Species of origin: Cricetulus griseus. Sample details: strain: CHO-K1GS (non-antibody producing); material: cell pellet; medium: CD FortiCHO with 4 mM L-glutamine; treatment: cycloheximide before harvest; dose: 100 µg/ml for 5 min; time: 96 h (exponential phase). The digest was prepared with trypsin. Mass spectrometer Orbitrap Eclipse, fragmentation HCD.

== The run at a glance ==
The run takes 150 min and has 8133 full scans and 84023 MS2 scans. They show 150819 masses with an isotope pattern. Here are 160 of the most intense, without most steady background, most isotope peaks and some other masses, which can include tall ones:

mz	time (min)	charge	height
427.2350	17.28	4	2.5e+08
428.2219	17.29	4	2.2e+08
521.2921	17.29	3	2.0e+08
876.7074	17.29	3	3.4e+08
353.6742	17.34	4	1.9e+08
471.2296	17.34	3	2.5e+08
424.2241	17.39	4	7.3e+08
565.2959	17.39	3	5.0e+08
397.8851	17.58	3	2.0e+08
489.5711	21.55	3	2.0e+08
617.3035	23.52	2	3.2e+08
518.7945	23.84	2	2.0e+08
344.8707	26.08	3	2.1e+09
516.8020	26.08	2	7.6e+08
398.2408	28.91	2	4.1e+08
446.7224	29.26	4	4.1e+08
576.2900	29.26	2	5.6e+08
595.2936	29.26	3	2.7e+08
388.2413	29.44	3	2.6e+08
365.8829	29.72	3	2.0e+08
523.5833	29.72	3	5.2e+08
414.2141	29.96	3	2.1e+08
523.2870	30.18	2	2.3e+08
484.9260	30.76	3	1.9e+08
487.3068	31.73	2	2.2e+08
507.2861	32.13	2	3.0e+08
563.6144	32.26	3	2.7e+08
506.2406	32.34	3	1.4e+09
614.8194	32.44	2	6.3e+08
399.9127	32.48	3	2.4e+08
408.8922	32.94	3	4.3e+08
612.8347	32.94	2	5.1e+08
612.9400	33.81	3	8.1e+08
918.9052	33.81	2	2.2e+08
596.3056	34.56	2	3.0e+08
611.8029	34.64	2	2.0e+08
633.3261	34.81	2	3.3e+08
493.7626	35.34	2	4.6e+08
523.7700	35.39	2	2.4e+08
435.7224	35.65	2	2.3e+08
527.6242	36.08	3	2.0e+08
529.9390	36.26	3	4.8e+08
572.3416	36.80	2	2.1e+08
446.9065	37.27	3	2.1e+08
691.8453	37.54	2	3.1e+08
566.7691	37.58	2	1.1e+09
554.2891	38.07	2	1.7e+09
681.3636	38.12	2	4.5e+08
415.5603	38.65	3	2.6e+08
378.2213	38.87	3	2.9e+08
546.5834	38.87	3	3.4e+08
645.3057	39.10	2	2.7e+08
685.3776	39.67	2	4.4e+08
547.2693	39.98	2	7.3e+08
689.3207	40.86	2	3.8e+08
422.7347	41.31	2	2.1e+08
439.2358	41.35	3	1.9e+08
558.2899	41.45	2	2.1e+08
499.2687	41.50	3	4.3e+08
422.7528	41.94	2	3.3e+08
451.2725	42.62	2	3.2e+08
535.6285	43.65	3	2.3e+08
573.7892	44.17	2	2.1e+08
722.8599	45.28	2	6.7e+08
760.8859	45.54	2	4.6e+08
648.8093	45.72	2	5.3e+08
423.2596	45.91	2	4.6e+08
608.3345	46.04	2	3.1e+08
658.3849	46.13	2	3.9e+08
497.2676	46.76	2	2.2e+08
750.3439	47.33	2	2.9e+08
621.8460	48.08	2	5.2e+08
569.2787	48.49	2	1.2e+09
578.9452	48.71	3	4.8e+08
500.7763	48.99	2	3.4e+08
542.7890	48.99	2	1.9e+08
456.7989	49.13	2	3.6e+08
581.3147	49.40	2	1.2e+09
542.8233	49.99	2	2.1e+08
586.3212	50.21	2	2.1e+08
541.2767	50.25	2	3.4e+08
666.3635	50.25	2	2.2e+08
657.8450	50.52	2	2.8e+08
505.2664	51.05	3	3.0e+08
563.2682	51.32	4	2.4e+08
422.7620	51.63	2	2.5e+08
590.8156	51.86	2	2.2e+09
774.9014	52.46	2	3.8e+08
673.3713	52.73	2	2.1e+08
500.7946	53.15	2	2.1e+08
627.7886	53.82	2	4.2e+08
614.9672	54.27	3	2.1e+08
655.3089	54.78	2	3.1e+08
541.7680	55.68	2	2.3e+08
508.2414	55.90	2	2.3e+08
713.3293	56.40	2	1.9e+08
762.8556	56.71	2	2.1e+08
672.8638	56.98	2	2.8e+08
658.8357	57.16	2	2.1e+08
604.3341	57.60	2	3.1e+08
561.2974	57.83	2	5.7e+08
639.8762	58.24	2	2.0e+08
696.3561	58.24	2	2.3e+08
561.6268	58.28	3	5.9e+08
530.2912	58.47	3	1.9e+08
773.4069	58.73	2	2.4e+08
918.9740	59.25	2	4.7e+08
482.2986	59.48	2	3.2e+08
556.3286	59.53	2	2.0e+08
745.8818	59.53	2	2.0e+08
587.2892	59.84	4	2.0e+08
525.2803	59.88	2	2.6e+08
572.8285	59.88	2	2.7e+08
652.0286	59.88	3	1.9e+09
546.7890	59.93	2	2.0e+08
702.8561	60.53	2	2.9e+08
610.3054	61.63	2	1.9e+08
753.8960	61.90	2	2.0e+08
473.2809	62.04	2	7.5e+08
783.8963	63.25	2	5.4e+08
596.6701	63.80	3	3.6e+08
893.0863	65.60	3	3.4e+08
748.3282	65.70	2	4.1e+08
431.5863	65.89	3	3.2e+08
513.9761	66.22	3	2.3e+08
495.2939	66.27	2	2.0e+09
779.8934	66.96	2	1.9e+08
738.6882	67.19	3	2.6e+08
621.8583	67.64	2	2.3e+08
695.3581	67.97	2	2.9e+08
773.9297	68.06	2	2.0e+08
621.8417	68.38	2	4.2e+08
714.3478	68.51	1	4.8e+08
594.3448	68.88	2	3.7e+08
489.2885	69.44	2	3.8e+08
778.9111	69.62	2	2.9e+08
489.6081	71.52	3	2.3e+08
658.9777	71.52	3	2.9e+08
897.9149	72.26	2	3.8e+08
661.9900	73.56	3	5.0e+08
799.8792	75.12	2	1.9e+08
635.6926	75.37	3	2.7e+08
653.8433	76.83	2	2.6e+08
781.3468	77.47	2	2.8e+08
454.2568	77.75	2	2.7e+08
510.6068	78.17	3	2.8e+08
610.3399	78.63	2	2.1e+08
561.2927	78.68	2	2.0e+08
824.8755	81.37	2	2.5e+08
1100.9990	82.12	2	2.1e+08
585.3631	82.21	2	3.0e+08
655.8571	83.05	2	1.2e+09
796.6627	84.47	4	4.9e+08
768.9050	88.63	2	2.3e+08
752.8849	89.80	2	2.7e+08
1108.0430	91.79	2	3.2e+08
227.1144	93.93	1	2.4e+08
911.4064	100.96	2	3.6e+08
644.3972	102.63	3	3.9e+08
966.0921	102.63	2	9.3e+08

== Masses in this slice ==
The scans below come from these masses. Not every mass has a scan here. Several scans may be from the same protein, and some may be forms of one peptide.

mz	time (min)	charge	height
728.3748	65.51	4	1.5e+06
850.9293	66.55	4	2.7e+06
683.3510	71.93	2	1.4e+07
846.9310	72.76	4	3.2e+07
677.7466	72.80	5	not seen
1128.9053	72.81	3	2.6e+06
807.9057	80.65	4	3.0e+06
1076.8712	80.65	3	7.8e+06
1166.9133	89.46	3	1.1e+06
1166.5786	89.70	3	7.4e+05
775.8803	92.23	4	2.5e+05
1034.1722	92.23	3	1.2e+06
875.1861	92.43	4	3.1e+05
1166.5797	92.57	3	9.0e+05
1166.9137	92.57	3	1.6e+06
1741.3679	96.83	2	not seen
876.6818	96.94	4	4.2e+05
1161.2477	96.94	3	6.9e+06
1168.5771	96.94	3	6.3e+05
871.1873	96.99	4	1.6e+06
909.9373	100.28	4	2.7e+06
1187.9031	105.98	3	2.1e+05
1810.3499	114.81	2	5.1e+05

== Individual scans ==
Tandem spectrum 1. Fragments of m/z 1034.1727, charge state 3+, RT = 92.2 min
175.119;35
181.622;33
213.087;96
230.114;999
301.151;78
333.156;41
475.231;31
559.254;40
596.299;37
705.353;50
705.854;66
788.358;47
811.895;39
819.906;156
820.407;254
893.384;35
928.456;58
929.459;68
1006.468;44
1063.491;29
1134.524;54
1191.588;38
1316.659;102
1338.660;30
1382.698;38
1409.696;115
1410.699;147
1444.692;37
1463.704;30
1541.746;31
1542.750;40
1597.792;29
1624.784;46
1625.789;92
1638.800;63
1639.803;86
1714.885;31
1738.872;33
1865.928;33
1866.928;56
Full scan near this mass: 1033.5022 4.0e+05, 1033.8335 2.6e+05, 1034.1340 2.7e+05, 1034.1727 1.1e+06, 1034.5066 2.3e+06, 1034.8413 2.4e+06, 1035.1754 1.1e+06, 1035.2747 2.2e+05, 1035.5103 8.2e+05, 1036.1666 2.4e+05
Peptide call: FGQAATMEGIGAIGGTPPAFNRPAPGADFAPN
Est. probability: 90%
Source protein: Non-POU domain-containing octamer-binding protein (Nono, A0A8C2L8F1)
Peak annotations: 213.087 is y(2)-NH3+; 230.114 is y(2)+; 301.151 is y(3)+; 333.156 is b(3)+; 475.231 is b(5)+; 559.254 is b(6)-NH3+; 788.358 is y(8)+; 819.906 is y(16)++; 820.407 is y(16)++ isotope; 893.384 is b(9)+; 1006.468 is b(10)+; 1063.491 is b(11)+; 1134.524 is b(12)+; 1444.692 is y(14)+; 1541.746 is y(15)+; 1542.750 is y(15)+ isotope; 1638.800 is y(16)+; 1639.803 is y(16)+ isotope

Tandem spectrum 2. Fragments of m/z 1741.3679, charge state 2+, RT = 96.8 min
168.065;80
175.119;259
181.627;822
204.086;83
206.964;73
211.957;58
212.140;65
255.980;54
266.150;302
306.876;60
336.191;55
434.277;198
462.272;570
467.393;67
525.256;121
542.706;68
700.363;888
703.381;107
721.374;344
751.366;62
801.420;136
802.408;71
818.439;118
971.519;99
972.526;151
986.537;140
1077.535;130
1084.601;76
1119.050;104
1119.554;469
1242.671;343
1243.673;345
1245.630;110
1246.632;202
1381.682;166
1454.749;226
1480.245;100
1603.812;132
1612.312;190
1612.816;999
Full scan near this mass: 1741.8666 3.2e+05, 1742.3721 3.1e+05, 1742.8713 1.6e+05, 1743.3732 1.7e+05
Peptide call: GAMPPAPVPTGTPAPPGPATMMPDGTLGLTPPTTER
Est. probability: 90%
Source protein: Non-POU domain-containing octamer-binding protein (Nono, A0A8C2L8F1)
Peak annotations: 175.119 is y(1)+; 266.150 is int. PPA; 462.272 is int. PPAPV; 525.256 is b(6)+; 700.363 is y(6)+; 721.374 is b(8)+; 801.420 is y(7)+; 971.519 is y(9)+; 1077.535 is b(12)+; 1084.601 is y(10)+; 1119.050 is y(22)++; 1242.671 is y(12)+; 1243.673 is y(12)+ isotope; 1245.630 is b(14)+; 1454.749 is y(14)+

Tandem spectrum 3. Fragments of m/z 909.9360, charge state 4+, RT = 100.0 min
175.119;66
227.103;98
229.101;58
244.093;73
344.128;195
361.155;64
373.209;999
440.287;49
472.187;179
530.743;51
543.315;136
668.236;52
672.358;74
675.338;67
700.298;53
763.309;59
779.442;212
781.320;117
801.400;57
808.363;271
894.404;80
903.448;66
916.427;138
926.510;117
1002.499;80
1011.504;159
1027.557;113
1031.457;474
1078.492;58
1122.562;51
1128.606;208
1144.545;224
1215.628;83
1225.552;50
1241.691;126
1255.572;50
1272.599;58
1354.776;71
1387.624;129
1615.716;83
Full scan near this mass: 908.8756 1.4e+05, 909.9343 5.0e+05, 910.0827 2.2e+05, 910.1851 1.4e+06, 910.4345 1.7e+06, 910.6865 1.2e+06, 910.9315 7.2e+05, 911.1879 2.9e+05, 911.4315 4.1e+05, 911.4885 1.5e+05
Peptide call: C[+57.0215]SEGSFLLTTFPRPVTVEPMDQLDDEEGLPEK
Est. probability: 90%
Source protein: Non-POU domain-containing octamer-binding protein (Nono, A0A8C2L8F1)
Peak annotations: 227.103 is int. EP; 229.101 is int. PM; 244.093 is int. DQ; 344.128 is int. PMD; 373.209 is y(3)+; 472.187 is int. PMDQ; 543.315 is y(5)+; 668.236 is b(6)+; 672.358 is y(6)+; 700.298 is int. PMDQLD; 763.309 is b(7)-H2O+; 781.320 is b(7)+; 801.400 is y(7)+; 808.363 is y(14)++; 894.404 is b(8)+; 916.427 is y(8)+; 1002.499 is b(18)-H2O++; 1011.504 is b(18)++; 1031.457 is y(9)+; 1078.492 is b(10)-H2O+; 1144.545 is y(10)+; 1225.552 is b(11)-H2O+; 1255.572 is y(11)-NH3+; 1272.599 is y(11)+; 1387.624 is y(12)+; 1615.716 is y(14)+

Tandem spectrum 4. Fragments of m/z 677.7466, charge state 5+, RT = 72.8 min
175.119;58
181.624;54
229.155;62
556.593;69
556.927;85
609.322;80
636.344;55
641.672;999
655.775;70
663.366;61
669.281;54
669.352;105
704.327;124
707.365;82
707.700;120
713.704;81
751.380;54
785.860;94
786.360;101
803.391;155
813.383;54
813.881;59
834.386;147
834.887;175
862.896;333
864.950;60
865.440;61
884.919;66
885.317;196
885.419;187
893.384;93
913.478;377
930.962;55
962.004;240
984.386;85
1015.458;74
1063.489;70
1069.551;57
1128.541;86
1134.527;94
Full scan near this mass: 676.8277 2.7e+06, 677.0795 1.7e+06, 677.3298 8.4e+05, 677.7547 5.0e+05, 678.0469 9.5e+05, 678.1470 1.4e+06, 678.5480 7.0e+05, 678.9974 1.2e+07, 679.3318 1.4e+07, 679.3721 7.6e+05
Compared with scan 1, this peptide measures about 284.20 Da heavier. The peaks in common include scan 1's b(9)+, b(11)+ and b(12)+. Moved by the same mass, divided by the ion's charge: that scan's y(16)++ to 962.004 (y(18)++ here).
Peptide call: FGQAATMEGIGAIGGTPPAFNRPAPGADFAPNKR
Est. probability: 60%
Source protein: Non-POU domain-containing octamer-binding protein (Nono, A0A8C2L8F1), if the peptide is right
Peak annotations: 175.119 is y(1)+; 609.322 is y(17)+++; 641.672 is y(18)+++; 864.950 is y(16)++; 893.384 is b(9)+; 913.478 is y(17)++; 962.004 is y(18)++; 1063.489 is b(11)+; 1069.551 is y(21)++; 1134.527 is b(12)+

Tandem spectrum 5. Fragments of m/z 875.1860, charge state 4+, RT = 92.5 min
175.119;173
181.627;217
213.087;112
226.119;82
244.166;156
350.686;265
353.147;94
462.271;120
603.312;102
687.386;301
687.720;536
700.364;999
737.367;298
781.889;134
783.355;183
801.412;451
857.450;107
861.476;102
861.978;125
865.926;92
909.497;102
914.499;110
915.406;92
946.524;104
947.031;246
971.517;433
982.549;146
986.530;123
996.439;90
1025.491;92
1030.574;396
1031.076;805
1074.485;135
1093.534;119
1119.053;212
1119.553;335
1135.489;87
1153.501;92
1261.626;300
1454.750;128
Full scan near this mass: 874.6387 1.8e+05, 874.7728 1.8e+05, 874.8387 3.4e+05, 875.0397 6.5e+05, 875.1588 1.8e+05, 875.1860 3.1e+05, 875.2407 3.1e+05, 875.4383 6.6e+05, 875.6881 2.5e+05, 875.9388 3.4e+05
Against scan 2, the neutral mass is about 15.99 Da heavier. Recurring here: scan 2's y(1)+, y(6)+, y(7)+, y(9)+, y(14)+ and y(22)++. Moved by the same mass: scan 2's b(8)+ to 737.367, b(12)+ to 1093.534, b(14)+ to 1261.626.
Peptide call: GAM[+15.9949]PPAPVPTGTPAPPGPATMMPDGTLGLTPPTTER
Est. probability: 90%
Source protein: Non-POU domain-containing octamer-binding protein (Nono, A0A8C2L8F1)
Peak annotations: 175.119 is y(1)+; 213.087 is int. PD; 226.119 is int. GPA; 350.686 is y(6)++; 462.271 is int. PPAPV; 603.312 is y(5)+; 700.364 is y(6)+; 737.367 is b(8)+; 801.412 is y(7)+; 914.499 is y(8)+; 971.517 is y(9)+; 1093.534 is b(12)+; 1119.053 is y(22)++; 1119.553 is y(22)++ isotope; 1261.626 is b(14)+; 1454.750 is y(14)+

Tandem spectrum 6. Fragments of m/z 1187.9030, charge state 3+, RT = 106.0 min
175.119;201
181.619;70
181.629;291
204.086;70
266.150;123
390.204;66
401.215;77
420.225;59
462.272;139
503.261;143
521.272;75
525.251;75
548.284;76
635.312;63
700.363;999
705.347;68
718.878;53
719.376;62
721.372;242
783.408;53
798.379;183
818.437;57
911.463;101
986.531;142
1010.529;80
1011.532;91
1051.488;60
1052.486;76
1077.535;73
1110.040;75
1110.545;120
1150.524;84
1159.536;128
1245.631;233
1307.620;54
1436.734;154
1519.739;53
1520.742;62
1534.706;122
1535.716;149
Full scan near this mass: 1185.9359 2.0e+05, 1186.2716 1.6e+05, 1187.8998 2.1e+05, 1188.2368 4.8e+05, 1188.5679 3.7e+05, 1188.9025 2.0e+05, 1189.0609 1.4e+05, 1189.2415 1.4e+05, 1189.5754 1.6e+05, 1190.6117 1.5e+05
Relative to scan 2, the neutral mass is about 79.97 Da heavier. Recurring here: scan 2's b(6)+, b(8)+, b(12)+, b(14)+, y(1)+ and y(6)+. Shifted by that mass: that scan's y(9)+ to 1051.488, y(14)+ to 1534.706.
Peptide call: GAMPPAPVPTGTPAPPGPATMMPDGTLGLT[+79.9663]PPTTER
Est. probability: 90%
Source protein: Non-POU domain-containing octamer-binding protein (Nono, A0A8C2L8F1)
Peak annotations: 175.119 is y(1)+; 266.150 is int. PPA; 420.225 is int. PAPPG; 462.272 is int. PPAPV; 521.272 is int. PPGPAT; 525.251 is b(6)+; 700.363 is y(6)+; 718.878 is y(14)-H3PO4++; 719.376 is y(14)-H3PO4++ isotope; 721.372 is b(8)+; 783.408 is y(7)-H3PO4+; 818.437 is b(9)+; 1051.488 is y(9)+; 1052.486 is y(9)+ isotope; 1077.535 is b(12)+; 1110.040 is y(22)-H3PO4++; 1110.545 is y(22)-H3PO4++ isotope; 1150.524 is y(22)-NH3++; 1245.631 is b(14)+; 1436.734 is y(14)-H3PO4+; 1534.706 is y(14)+; 1535.716 is y(14)+ isotope

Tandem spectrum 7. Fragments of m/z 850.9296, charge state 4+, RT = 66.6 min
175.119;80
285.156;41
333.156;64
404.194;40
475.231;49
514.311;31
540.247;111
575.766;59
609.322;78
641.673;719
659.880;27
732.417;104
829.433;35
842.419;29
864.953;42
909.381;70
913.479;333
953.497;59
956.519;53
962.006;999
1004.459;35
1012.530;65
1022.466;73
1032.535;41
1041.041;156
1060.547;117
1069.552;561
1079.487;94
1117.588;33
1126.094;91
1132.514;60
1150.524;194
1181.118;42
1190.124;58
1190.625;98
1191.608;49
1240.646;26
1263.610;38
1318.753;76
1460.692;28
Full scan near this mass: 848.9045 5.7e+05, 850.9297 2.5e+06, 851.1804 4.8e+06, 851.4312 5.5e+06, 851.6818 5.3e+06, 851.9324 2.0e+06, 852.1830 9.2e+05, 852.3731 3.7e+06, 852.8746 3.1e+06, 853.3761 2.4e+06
Peptide call: FGQAATM[+15.9949]EGIGAIGGTPPAFNRPAPGADFAPNKR
Est. probability: 99%
Source protein: Non-POU domain-containing octamer-binding protein (Nono, A0A8C2L8F1)
Peak annotations: 175.119 is y(1)+; 333.156 is b(3)+; 404.194 is b(4)+; 475.231 is b(5)+; 514.311 is y(4)+; 609.322 is y(17)+++; 641.673 is y(18)+++; 732.417 is y(6)+; 829.433 is y(15)++; 864.953 is y(16)++; 909.381 is b(9)+; 913.479 is y(17)++; 953.497 is y(18)-NH3++; 962.006 is y(18)++; 1004.459 is b(10)-H2O+; 1012.530 is y(19)++; 1022.466 is b(10)+; 1032.535 is y(20)-NH3++; 1041.041 is y(20)++; 1060.547 is y(21)-H2O++; 1069.552 is y(21)++; 1079.487 is b(11)+; 1117.588 is y(22)-NH3++; 1126.094 is y(22)++; 1132.514 is b(12)-H2O+; 1150.524 is b(12)+; 1181.118 is y(24)-H2O++; 1190.124 is y(24)++; 1190.625 is y(24)++ isotope; 1240.646 is y(12)+; 1263.610 is b(13)+; 1460.692 is b(16)-H2O+

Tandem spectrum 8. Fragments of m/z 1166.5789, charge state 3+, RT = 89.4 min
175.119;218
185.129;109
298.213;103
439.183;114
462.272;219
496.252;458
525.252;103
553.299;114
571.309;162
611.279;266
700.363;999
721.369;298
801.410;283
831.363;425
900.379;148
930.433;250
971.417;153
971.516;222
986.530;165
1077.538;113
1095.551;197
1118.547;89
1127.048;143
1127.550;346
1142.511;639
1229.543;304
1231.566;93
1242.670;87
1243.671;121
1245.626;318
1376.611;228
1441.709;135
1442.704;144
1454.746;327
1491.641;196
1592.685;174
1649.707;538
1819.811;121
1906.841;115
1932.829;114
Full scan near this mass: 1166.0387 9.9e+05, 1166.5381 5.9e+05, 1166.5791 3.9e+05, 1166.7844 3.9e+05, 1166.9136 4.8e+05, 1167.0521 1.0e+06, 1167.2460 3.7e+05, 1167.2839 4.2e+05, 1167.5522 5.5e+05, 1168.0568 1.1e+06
Same neutral mass as scan 5, at another charge, but 3 min earlier. A modification may sit on another residue here, which would move the fragments between the two sites. Recurring here: that scan's y(1)+, y(6)+, y(7)+, y(9)+ and y(14)+.
Peptide call: GAMPPAPVPTGTPAPPGPATMM[+15.9949]PDGTLGLTPPTTER
Est. probability: 50%
Close rivals: GAMPPAPVPTGTPAPPGPATM[+15.9949]MPDGTLGLTPPTTER - 35%
Too few site-determining ions to place the modification firmly.
Source protein: Non-POU domain-containing octamer-binding protein (Nono, A0A8C2L8F1)
Peak annotations, assuming the first: 175.119 is y(1)+; 462.272 is int. PPAPV; 525.252 is b(6)+; 553.299 is int. PVPTGT; 700.363 is y(6)+; 721.369 is b(8)+; 801.410 is y(7)+; 971.516 is y(9)+; 1077.538 is b(12)+; 1127.048 is y(22)++; 1127.550 is y(22)++ isotope; 1242.670 is y(12)+; 1243.671 is y(12)+ isotope; 1245.626 is b(14)+; 1454.746 is y(14)+

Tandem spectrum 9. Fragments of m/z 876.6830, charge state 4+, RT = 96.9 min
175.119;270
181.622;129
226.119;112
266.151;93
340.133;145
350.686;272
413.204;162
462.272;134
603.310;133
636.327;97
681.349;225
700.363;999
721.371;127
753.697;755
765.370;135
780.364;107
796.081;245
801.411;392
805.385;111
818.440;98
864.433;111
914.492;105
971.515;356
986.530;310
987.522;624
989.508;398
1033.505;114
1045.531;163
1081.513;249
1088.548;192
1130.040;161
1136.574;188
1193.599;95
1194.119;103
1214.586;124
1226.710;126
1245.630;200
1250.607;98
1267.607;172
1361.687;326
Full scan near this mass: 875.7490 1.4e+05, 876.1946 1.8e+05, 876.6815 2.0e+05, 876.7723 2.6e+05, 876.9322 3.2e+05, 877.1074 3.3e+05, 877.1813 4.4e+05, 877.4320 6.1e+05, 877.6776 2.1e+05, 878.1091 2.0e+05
Peptide call: GAMPPAPVPTGTPAPPGPATMMPDGTLGLTPPTTER, carrying a sodium ion in place of a proton (+21.982 Da) at an undetermined site
Est. probability: 40%
Source protein: Non-POU domain-containing octamer-binding protein (Nono, A0A8C2L8F1), if the peptide is right
Peak annotations: 175.119 is y(1)+; 226.119 is int. GPA; 266.151 is int. PPA; 350.686 is y(6)++; 462.272 is int. PPAPV; 603.310 is y(5)+; 700.363 is y(6)+; 721.371 is b(8)+; 801.411 is y(7)+; 914.492 is y(8)+; 971.515 is y(9)+; 1081.513 is y(21)++; 1130.040 is y(22)++; 1245.630 is b(14)+

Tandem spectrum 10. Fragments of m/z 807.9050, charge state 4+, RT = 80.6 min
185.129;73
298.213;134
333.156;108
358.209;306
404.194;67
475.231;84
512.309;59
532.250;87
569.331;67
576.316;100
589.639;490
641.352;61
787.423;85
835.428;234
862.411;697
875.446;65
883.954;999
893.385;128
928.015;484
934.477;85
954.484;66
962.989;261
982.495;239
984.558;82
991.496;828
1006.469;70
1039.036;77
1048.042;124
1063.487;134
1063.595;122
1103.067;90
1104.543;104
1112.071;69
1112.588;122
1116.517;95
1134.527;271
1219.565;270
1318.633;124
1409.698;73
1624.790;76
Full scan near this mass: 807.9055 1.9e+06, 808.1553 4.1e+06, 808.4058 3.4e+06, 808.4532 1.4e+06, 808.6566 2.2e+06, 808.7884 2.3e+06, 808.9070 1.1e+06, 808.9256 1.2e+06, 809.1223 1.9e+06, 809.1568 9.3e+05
Against scan 1, this peptide measures about 128.09 Da heavier. The peaks in common include scan 1's b(3)+, b(5)+, b(9)+, b(10)+, b(11)+ and b(12)+. Moved by the same mass, divided by the ion's charge: that scan's y(2)+ to 358.209 (y(3)+ here), y(16)++ to 883.954 (y(17)++ here).
Peptide call: FGQAATMEGIGAIGGTPPAFNRPAPGADFAPNK
Est. probability: 90%
Source protein: Non-POU domain-containing octamer-binding protein (Nono, A0A8C2L8F1)
Peak annotations: 333.156 is b(3)+; 358.209 is y(3)+; 404.194 is b(4)+; 475.231 is b(5)+; 576.316 is y(5)+; 589.639 is y(17)+++; 835.428 is y(16)++; 875.446 is y(17)-NH3++; 883.954 is y(17)++; 893.385 is b(9)+; 934.477 is y(18)++; 954.484 is y(19)-NH3++; 962.989 is y(19)++; 982.495 is y(20)-H2O++; 991.496 is y(20)++; 1006.469 is b(10)+; 1039.036 is y(21)-H2O++; 1048.042 is y(21)++; 1063.487 is b(11)+; 1103.067 is y(23)-H2O++; 1112.071 is y(23)++; 1116.517 is b(12)-H2O+; 1134.527 is b(12)+; 1318.633 is b(28)-NH3++
Likely also present: AILVDLEPGTMDSVR, 2+, precursor 808.42. Ions: 185.129 is b(2)+; 298.213 is b(3)+; 512.309 is b(5)+; 862.411 is y(8)+; 1104.543 is y(10)+; 1219.565 is y(11)+

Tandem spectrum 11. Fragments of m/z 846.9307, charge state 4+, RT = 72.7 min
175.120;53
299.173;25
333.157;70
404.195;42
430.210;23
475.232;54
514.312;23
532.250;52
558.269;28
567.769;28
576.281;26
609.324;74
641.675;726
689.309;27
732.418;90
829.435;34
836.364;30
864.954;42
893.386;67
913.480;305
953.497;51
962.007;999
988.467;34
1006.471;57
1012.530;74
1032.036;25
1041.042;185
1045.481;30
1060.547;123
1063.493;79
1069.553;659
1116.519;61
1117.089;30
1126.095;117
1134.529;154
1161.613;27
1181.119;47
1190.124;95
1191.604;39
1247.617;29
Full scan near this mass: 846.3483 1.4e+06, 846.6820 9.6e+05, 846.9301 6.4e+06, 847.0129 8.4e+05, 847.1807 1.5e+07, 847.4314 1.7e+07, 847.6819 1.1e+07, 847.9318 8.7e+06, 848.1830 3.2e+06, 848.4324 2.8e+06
Relative to scan 7, the neutral mass is about 16.00 Da lighter. Shared peaks include scan 7's y(17)+++, y(18)++, y(18)+++, y(19)++, y(20)++, y(21)++, y(22)++ and y(24)++. Shifted by that mass: scan 7's b(9)+ to 893.386, b(10)+ to 1006.471, b(11)+ to 1063.493, b(12)+ to 1134.529, b(13)+ to 1247.617.
Peptide call: FGQAATMEGIGAIGGTPPAFNRPAPGADFAPNKR
Est. probability: 99%
Source protein: Non-POU domain-containing octamer-binding protein (Nono, A0A8C2L8F1)
Peak annotations: 175.120 is y(1)+; 299.173 is int. GIGA; 333.157 is b(3)+; 404.195 is b(4)+; 430.210 is int. PAFN; 475.232 is b(5)+; 514.312 is y(4)+; 558.269 is b(6)-H2O+; 576.281 is b(6)+; 609.324 is y(17)+++; 641.675 is y(18)+++; 689.309 is b(7)-H2O+; 732.418 is y(6)+; 829.435 is y(15)++; 836.364 is b(8)+; 864.954 is y(16)++; 893.386 is b(9)+; 913.480 is y(17)++; 953.497 is y(18)-NH3++; 962.007 is y(18)++; 988.467 is b(10)-H2O+; 1006.471 is b(10)+; 1012.530 is y(19)++; 1032.036 is y(20)-H2O++; 1041.042 is y(20)++; 1045.481 is b(11)-H2O+; 1060.547 is y(21)-H2O++; 1063.493 is b(11)+; 1069.553 is y(21)++; 1116.519 is b(12)-H2O+; 1117.089 is y(22)-H2O++; 1126.095 is y(22)++; 1134.529 is b(12)+; 1161.613 is y(23)++; 1181.119 is y(24)-H2O++; 1190.124 is y(24)++; 1247.617 is b(13)+

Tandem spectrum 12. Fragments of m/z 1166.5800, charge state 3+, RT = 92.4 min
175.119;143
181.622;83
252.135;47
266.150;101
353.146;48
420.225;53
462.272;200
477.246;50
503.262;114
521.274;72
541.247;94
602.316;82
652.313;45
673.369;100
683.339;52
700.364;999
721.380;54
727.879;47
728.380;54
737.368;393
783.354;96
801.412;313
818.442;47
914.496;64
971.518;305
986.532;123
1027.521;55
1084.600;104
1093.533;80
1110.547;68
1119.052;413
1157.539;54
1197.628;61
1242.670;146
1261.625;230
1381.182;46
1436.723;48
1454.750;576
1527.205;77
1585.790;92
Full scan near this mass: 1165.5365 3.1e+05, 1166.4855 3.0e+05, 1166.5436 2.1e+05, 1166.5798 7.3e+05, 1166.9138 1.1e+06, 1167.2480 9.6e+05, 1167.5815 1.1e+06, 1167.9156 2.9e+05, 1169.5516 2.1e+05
The same neutral mass as scan 5, in a different charge state and at about the same time. Shared peaks include scan 5's b(14)+, y(1)+, y(6)+, y(7)+, y(8)+, y(9)+, y(14)+ and y(22)++.
Peptide call: GAM[+15.9949]PPAPVPTGTPAPPGPATMMPDGTLGLTPPTTER
Est. probability: 90%
Source protein: Non-POU domain-containing octamer-binding protein (Nono, A0A8C2L8F1)
Peak annotations: 175.119 is y(1)+; 252.135 is int. PPG; 266.150 is int. PPA; 420.225 is int. PAPPG; 462.272 is int. PPAPV; 477.246 is b(6)-CH4SO+; 521.274 is int. PPGPAT; 541.247 is b(6)+; 673.369 is b(8)-CH4SO+; 683.339 is y(6)-NH3+; 700.364 is y(6)+; 727.879 is y(14)++; 728.380 is y(14)++ isotope; 737.368 is b(8)+; 801.412 is y(7)+; 914.496 is y(8)+; 971.518 is y(9)+; 1084.600 is y(10)+; 1093.533 is b(12)+; 1110.547 is y(22)-NH3++; 1119.052 is y(22)++; 1197.628 is b(14)-CH4SO+; 1242.670 is y(12)+; 1261.625 is b(14)+; 1381.182 is y(28)++; 1454.750 is y(14)+; 1585.790 is y(15)+

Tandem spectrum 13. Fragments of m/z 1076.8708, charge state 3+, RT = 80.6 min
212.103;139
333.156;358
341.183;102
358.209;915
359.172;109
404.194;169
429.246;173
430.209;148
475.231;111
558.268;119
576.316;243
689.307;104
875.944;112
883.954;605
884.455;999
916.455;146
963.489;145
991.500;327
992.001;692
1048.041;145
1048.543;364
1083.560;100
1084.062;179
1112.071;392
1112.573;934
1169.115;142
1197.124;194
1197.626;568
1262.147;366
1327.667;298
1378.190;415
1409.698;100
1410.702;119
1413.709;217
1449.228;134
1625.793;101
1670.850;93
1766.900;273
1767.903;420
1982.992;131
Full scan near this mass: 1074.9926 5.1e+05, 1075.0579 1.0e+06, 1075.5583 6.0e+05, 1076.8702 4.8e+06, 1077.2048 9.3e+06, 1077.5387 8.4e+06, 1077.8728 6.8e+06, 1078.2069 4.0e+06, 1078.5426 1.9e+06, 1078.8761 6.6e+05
Same neutral mass as scan 10, at another charge and at about the same time. The peaks in common include scan 10's b(4)+, b(5)+, y(3)+, y(5)+, y(17)++, y(20)++, y(21)++ and y(23)++.
Peptide call: FGQAATMEGIGAIGGTPPAFNRPAPGADFAPNK
Est. probability: 90%
Source protein: Non-POU domain-containing octamer-binding protein (Nono, A0A8C2L8F1)
Peak annotations: 212.103 is int. PN; 333.156 is b(3)+; 341.183 is y(3)-NH3+; 358.209 is y(3)+; 404.194 is b(4)+; 429.246 is y(4)+; 430.209 is int. PAFN; 475.231 is b(5)+; 558.268 is b(6)-H2O+; 576.316 is y(5)+; 689.307 is b(7)-H2O+; 883.954 is y(17)++; 884.455 is y(17)++ isotope; 916.455 is y(9)+; 991.500 is y(20)++; 992.001 is y(20)++ isotope; 1048.041 is y(21)++; 1083.560 is y(22)++; 1084.062 is y(22)++ isotope; 1112.071 is y(23)++; 1112.573 is y(23)++ isotope; 1197.124 is y(25)++; 1766.900 is y(17)+; 1767.903 is y(17)+ isotope

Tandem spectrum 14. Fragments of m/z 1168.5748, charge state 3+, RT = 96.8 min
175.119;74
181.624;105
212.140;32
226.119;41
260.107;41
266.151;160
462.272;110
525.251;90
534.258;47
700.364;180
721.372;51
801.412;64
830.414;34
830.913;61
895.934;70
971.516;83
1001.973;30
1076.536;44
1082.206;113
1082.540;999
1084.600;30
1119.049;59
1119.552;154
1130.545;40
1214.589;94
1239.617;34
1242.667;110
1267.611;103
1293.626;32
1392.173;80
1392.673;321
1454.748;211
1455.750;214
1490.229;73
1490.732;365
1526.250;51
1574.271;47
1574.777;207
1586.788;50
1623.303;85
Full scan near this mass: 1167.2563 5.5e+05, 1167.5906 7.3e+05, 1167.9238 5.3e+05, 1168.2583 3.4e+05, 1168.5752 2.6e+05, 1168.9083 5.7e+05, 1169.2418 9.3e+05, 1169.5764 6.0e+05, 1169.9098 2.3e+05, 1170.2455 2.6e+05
Peptide call: none found

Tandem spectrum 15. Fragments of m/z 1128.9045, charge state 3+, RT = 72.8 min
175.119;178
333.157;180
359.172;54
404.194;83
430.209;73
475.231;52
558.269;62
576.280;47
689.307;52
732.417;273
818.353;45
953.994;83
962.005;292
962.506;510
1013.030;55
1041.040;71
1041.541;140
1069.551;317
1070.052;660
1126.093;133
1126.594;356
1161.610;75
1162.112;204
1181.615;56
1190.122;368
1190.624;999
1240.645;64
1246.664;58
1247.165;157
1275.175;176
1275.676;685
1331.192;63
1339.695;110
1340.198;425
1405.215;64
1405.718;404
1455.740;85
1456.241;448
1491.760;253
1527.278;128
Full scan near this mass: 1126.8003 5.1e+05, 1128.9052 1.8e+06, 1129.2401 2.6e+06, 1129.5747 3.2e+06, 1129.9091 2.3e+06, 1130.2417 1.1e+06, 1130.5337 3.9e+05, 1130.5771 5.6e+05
Same neutral mass as scan 11, at another charge and at about the same time. The peaks in common include that scan's y(1)+, y(6)+, y(18)++, y(20)++, y(21)++, y(22)++, y(23)++ and y(24)++.
Peptide call: FGQAATMEGIGAIGGTPPAFNRPAPGADFAPNKR
Est. probability: 90%
Source protein: Non-POU domain-containing octamer-binding protein (Nono, A0A8C2L8F1)
Peak annotations: 175.119 is y(1)+; 333.157 is b(3)+; 404.194 is b(4)+; 430.209 is int. PAFN; 475.231 is b(5)+; 558.269 is b(6)-H2O+; 576.280 is b(6)+; 689.307 is b(7)-H2O+; 732.417 is y(6)+; 818.353 is b(8)-H2O+; 962.005 is y(18)++; 962.506 is y(18)++ isotope; 1041.040 is y(20)++; 1041.541 is y(20)++ isotope; 1069.551 is y(21)++; 1070.052 is y(21)++ isotope; 1126.093 is y(22)++; 1161.610 is y(23)++; 1181.615 is y(24)-NH3++; 1190.122 is y(24)++; 1190.624 is y(24)++ isotope; 1240.645 is y(12)+; 1246.664 is y(25)++; 1247.165 is y(25)++ isotope; 1275.175 is y(26)++; 1331.192 is y(27)-NH3++; 1339.695 is y(27)++; 1405.215 is y(28)++; 1455.740 is y(29)++

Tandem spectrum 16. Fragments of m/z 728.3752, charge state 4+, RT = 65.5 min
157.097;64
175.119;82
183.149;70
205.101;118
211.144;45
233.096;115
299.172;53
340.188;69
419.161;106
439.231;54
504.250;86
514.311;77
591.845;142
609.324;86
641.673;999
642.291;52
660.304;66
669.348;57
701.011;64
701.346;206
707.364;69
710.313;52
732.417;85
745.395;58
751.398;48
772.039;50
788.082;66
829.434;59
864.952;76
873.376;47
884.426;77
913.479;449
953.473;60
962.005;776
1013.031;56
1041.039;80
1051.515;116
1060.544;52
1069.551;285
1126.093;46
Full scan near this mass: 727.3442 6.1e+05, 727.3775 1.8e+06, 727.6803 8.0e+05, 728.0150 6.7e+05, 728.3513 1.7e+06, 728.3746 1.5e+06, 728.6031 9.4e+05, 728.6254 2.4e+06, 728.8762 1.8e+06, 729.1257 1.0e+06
Relative to scan 15, the neutral mass is about 474.22 Da lighter. The peaks in common include scan 15's y(1)+, y(6)+, y(18)++, y(20)++, y(21)++ and y(22)++.
Peptide call: TMEGIGAIGGTPPAFNRPAPGADFAPNKR
Est. probability: 90%
Source protein: Non-POU domain-containing octamer-binding protein (Nono, A0A8C2L8F1)
Peak annotations: 175.119 is y(1)+; 205.101 is a(2)+; 233.096 is b(2)+; 299.172 is int. GIGA; 419.161 is b(4)+; 514.311 is y(4)+; 609.324 is y(17)+++; 641.673 is y(18)+++; 642.291 is b(7)-H2O+; 660.304 is b(7)+; 732.417 is y(6)+; 829.434 is y(15)++; 864.952 is y(16)++; 913.479 is y(17)++; 962.005 is y(18)++; 1041.039 is y(20)++; 1060.544 is y(21)-H2O++; 1069.551 is y(21)++; 1126.093 is y(22)++

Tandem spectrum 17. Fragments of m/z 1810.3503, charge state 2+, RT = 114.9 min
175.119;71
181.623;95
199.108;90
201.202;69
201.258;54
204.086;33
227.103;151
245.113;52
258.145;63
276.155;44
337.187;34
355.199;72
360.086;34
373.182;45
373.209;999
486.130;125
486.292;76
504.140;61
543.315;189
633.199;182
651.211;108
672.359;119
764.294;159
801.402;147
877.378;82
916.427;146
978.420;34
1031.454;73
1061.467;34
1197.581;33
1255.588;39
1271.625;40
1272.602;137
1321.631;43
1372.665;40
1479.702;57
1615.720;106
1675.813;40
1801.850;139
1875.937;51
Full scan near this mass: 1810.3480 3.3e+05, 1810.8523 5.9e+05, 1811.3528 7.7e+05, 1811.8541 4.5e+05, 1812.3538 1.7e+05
Against scan 3, this peptide measures about 17.03 Da lighter. Shared peaks include scan 3's y(3)+, y(5)+, y(6)+, y(7)+, y(8)+, y(9)+, y(11)+ and y(14)+. Moved by the same mass: that scan's b(6)+ to 651.211, b(7)+ to 764.294, b(8)+ to 877.378.
Peptide call: C[+39.9949]SEGSFLLTTFPRPVTVEPMDQLDDEEGLPEK
Est. probability: 70%
Source protein: Non-POU domain-containing octamer-binding protein (Nono, A0A8C2L8F1), if the peptide is right
Peak annotations: 199.108 is int. EP-CO; 227.103 is int. EP; 258.145 is y(2)-H2O+; 276.155 is y(2)+; 355.199 is y(3)-H2O+; 360.086 is b(3)+; 373.209 is y(3)+; 486.130 is b(5)-H2O+; 486.292 is y(4)+; 504.140 is b(5)+; 543.315 is y(5)+; 633.199 is b(6)-H2O+; 651.211 is b(6)+; 672.359 is y(6)+; 764.294 is b(7)+; 801.402 is y(7)+; 877.378 is b(8)+; 916.427 is y(8)+; 978.420 is b(9)+; 1031.454 is y(9)+; 1061.467 is b(10)-H2O+; 1197.581 is y(21)++; 1272.602 is y(11)+; 1321.631 is y(23)++; 1479.702 is b(13)+; 1615.720 is y(14)+; 1675.813 is b(15)+; 1801.850 is precursor-NH3++; 1875.937 is b(17)+

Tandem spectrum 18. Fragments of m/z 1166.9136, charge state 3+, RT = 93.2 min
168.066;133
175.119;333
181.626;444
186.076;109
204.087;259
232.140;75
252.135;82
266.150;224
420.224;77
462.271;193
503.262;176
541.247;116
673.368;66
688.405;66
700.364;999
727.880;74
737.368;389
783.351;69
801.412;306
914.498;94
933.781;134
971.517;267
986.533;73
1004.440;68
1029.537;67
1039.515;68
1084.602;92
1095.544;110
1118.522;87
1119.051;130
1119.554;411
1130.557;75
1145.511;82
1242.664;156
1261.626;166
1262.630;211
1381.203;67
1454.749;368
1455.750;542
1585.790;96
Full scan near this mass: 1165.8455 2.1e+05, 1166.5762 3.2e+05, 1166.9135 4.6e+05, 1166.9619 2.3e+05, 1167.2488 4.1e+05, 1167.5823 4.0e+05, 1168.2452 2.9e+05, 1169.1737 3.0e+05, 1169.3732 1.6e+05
Peptide call: GAM[+15.9949]PPAPVPTGTPAPPGPATMMPDGTLGLTPPTTER selected as M+1
Est. probability: 50%
Close rivals: GAMP[+15.9949]PAPVPTGTPAPPGPATMMPDGTLGLTPPTTER selected as M+1 - 20%; GAMPP[+15.9949]APVPTGTPAPPGPATMMPDGTLGLTPPTTER selected as M+1 - 20%
Too few site-determining ions to place the modification firmly.
Source protein: Non-POU domain-containing octamer-binding protein (Nono, A0A8C2L8F1)
Peak annotations, assuming the first: 175.119 is y(1)+; 252.135 is int. PPG; 266.150 is int. PPA; 420.224 is int. PAPPG; 462.271 is int. PPAPV; 541.247 is b(6)+; 673.368 is b(8)-CH4SO+; 700.364 is y(6)+; 727.880 is y(14)++; 737.368 is b(8)+; 801.412 is y(7)+; 914.498 is y(8)+; 971.517 is y(9)+; 1029.537 is b(12)-CH4SO+; 1084.602 is y(10)+; 1119.051 is y(22)++; 1119.554 is y(22)++ isotope; 1242.664 is y(12)+; 1261.626 is b(14)+; 1262.630 is b(14)+ isotope; 1454.749 is y(14)+; 1455.750 is y(14)+ isotope; 1585.790 is y(15)+

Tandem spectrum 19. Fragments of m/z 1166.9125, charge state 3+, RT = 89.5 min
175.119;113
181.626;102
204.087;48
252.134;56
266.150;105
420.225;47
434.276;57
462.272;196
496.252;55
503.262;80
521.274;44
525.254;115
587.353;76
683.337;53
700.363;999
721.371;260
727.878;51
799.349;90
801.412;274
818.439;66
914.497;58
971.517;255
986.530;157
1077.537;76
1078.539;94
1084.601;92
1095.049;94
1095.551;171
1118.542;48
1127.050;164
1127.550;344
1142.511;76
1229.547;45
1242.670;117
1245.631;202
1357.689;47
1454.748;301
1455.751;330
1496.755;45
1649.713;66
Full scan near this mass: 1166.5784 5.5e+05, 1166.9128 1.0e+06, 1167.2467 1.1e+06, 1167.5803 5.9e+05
Peptide call: GAMPPAPVPTGTPAPPGPATM[+15.9949]MPDGTLGLTPPTTER selected as M+1
Est. probability: 30%
Close rivals: GAMPPAPVPTGTPAPP[+15.9949]GPATMMPDGTLGLTPPTTER selected as M+1 - 25%; GAMPPAPVPTGTPAPPGPATMM[+15.9949]PDGTLGLTPPTTER selected as M+1 - 25%; GAMPPAPVPTGTPAPPGP[+15.9949]ATMMPDGTLGLTPPTTER selected as M+1 - 5%
Too few site-determining ions to place the modification firmly.
Source protein: Non-POU domain-containing octamer-binding protein (Nono, A0A8C2L8F1)
Peak annotations, assuming the first: 175.119 is y(1)+; 252.134 is int. PPG; 266.150 is int. PPA; 420.225 is int. PAPPG; 462.272 is int. PPAPV; 521.274 is int. PPGPAT; 525.254 is b(6)+; 683.337 is y(6)-NH3+; 700.363 is y(6)+; 721.371 is b(8)+; 727.878 is y(14)++; 801.412 is y(7)+; 914.497 is y(8)+; 971.517 is y(9)+; 1077.537 is b(12)+; 1078.539 is b(12)+ isotope; 1084.601 is y(10)+; 1095.049 is y(22)-CH4SO++; 1095.551 is y(22)-CH4SO++ isotope; 1118.542 is y(22)-NH3++; 1127.050 is y(22)++; 1127.550 is y(22)++ isotope; 1242.670 is y(12)+; 1245.631 is b(14)+; 1357.689 is y(13)+; 1454.748 is y(14)+; 1455.751 is y(14)+ isotope; 1496.755 is b(17)+

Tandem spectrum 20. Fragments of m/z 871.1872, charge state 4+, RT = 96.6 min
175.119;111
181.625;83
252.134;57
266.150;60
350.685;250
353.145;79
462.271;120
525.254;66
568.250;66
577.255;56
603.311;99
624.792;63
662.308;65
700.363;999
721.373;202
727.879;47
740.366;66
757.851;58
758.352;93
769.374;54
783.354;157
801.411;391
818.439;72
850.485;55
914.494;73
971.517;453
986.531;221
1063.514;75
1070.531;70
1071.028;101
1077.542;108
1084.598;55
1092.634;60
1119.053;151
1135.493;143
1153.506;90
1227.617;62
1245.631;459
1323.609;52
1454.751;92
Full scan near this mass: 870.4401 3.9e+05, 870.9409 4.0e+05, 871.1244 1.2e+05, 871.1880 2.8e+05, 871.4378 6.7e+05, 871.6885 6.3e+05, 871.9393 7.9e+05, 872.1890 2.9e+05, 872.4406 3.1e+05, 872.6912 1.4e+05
The same neutral mass as scan 2, in a different charge state and at about the same time. Shared peaks include scan 2's b(14)+, y(1)+, y(6)+, y(7)+, y(9)+, y(10)+, y(14)+ and y(22)++.
Peptide call: GAMPPAPVPTGTPAPPGPATMMPDGTLGLTPPTTER
Est. probability: 90%
Source protein: Non-POU domain-containing octamer-binding protein (Nono, A0A8C2L8F1)
Peak annotations: 175.119 is y(1)+; 252.134 is int. PPG; 266.150 is int. PPA; 350.685 is y(6)++; 462.271 is int. PPAPV; 525.254 is b(6)+; 603.311 is y(5)+; 700.363 is y(6)+; 721.373 is b(8)+; 727.879 is y(14)++; 801.411 is y(7)+; 914.494 is y(8)+; 971.517 is y(9)+; 1070.531 is y(21)++; 1071.028 is y(21)++ isotope; 1077.542 is b(12)+; 1084.598 is y(10)+; 1119.053 is y(22)++; 1227.617 is b(14)-H2O+; 1245.631 is b(14)+; 1454.751 is y(14)+

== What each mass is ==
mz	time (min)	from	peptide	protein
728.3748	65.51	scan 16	TMEGIGAIGGTPPAFNRPAPGADFAPNKR	Nono
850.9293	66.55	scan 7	FGQAATM[+15.9949]EGIGAIGGTPPAFNRPAPGADFAPNKR	Nono
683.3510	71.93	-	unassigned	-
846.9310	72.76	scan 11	FGQAATMEGIGAIGGTPPAFNRPAPGADFAPNKR	Nono
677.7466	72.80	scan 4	FGQAATMEGIGAIGGTPPAFNRPAPGADFAPNKR (uncertain)	Nono, if the peptide is right
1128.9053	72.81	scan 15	FGQAATMEGIGAIGGTPPAFNRPAPGADFAPNKR	Nono
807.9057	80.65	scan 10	FGQAATMEGIGAIGGTPPAFNRPAPGADFAPNK	Nono
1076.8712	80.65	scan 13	FGQAATMEGIGAIGGTPPAFNRPAPGADFAPNK	Nono
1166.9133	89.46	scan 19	GAMPPAPVPTGTPAPPGPATM[+15.9949]MPDGTLGLTPPTTER selected as M+1 (site uncertain)	Nono
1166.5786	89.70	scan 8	GAMPPAPVPTGTPAPPGPATMM[+15.9949]PDGTLGLTPPTTER (site uncertain)	Nono
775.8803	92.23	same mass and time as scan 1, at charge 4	FGQAATMEGIGAIGGTPPAFNRPAPGADFAPN	Nono
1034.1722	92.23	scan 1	FGQAATMEGIGAIGGTPPAFNRPAPGADFAPN	Nono
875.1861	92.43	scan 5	GAM[+15.9949]PPAPVPTGTPAPPGPATMMPDGTLGLTPPTTER	Nono
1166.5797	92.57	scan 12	GAM[+15.9949]PPAPVPTGTPAPPGPATMMPDGTLGLTPPTTER	Nono
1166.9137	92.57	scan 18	GAM[+15.9949]PPAPVPTGTPAPPGPATMMPDGTLGLTPPTTER selected as M+1 (site uncertain)	Nono
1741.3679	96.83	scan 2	GAMPPAPVPTGTPAPPGPATMMPDGTLGLTPPTTER	Nono
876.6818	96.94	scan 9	GAMPPAPVPTGTPAPPGPATMMPDGTLGLTPPTTER with a sodium ion in place of a proton (+21.982 Da) (unlocalised) (only a guess)	Nono, if the peptide is right
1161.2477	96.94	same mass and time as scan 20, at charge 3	GAMPPAPVPTGTPAPPGPATMMPDGTLGLTPPTTER	Nono
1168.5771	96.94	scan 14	unassigned	-
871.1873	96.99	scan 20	GAMPPAPVPTGTPAPPGPATMMPDGTLGLTPPTTER	Nono
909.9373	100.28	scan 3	C[+57.0215]SEGSFLLTTFPRPVTVEPMDQLDDEEGLPEK	Nono
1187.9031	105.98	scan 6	GAMPPAPVPTGTPAPPGPATMMPDGTLGLT[+79.9663]PPTTER	Nono
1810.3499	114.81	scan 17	C[+39.9949]SEGSFLLTTFPRPVTVEPMDQLDDEEGLPEK (uncertain)	Nono, if the peptide is right

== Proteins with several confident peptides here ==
- Scans 1, 2, 3, 5, 6, 7, 8, 10, 11, 12, 13, 15, 16, 18, 19 and 20: 6 peptides of Non-POU domain-containing octamer-binding protein (Nono, A0A8C2L8F1). These scans cover residues 209-240 and 400-469 of its 472 residues. Scans 4, 9 and 17 may belong here too.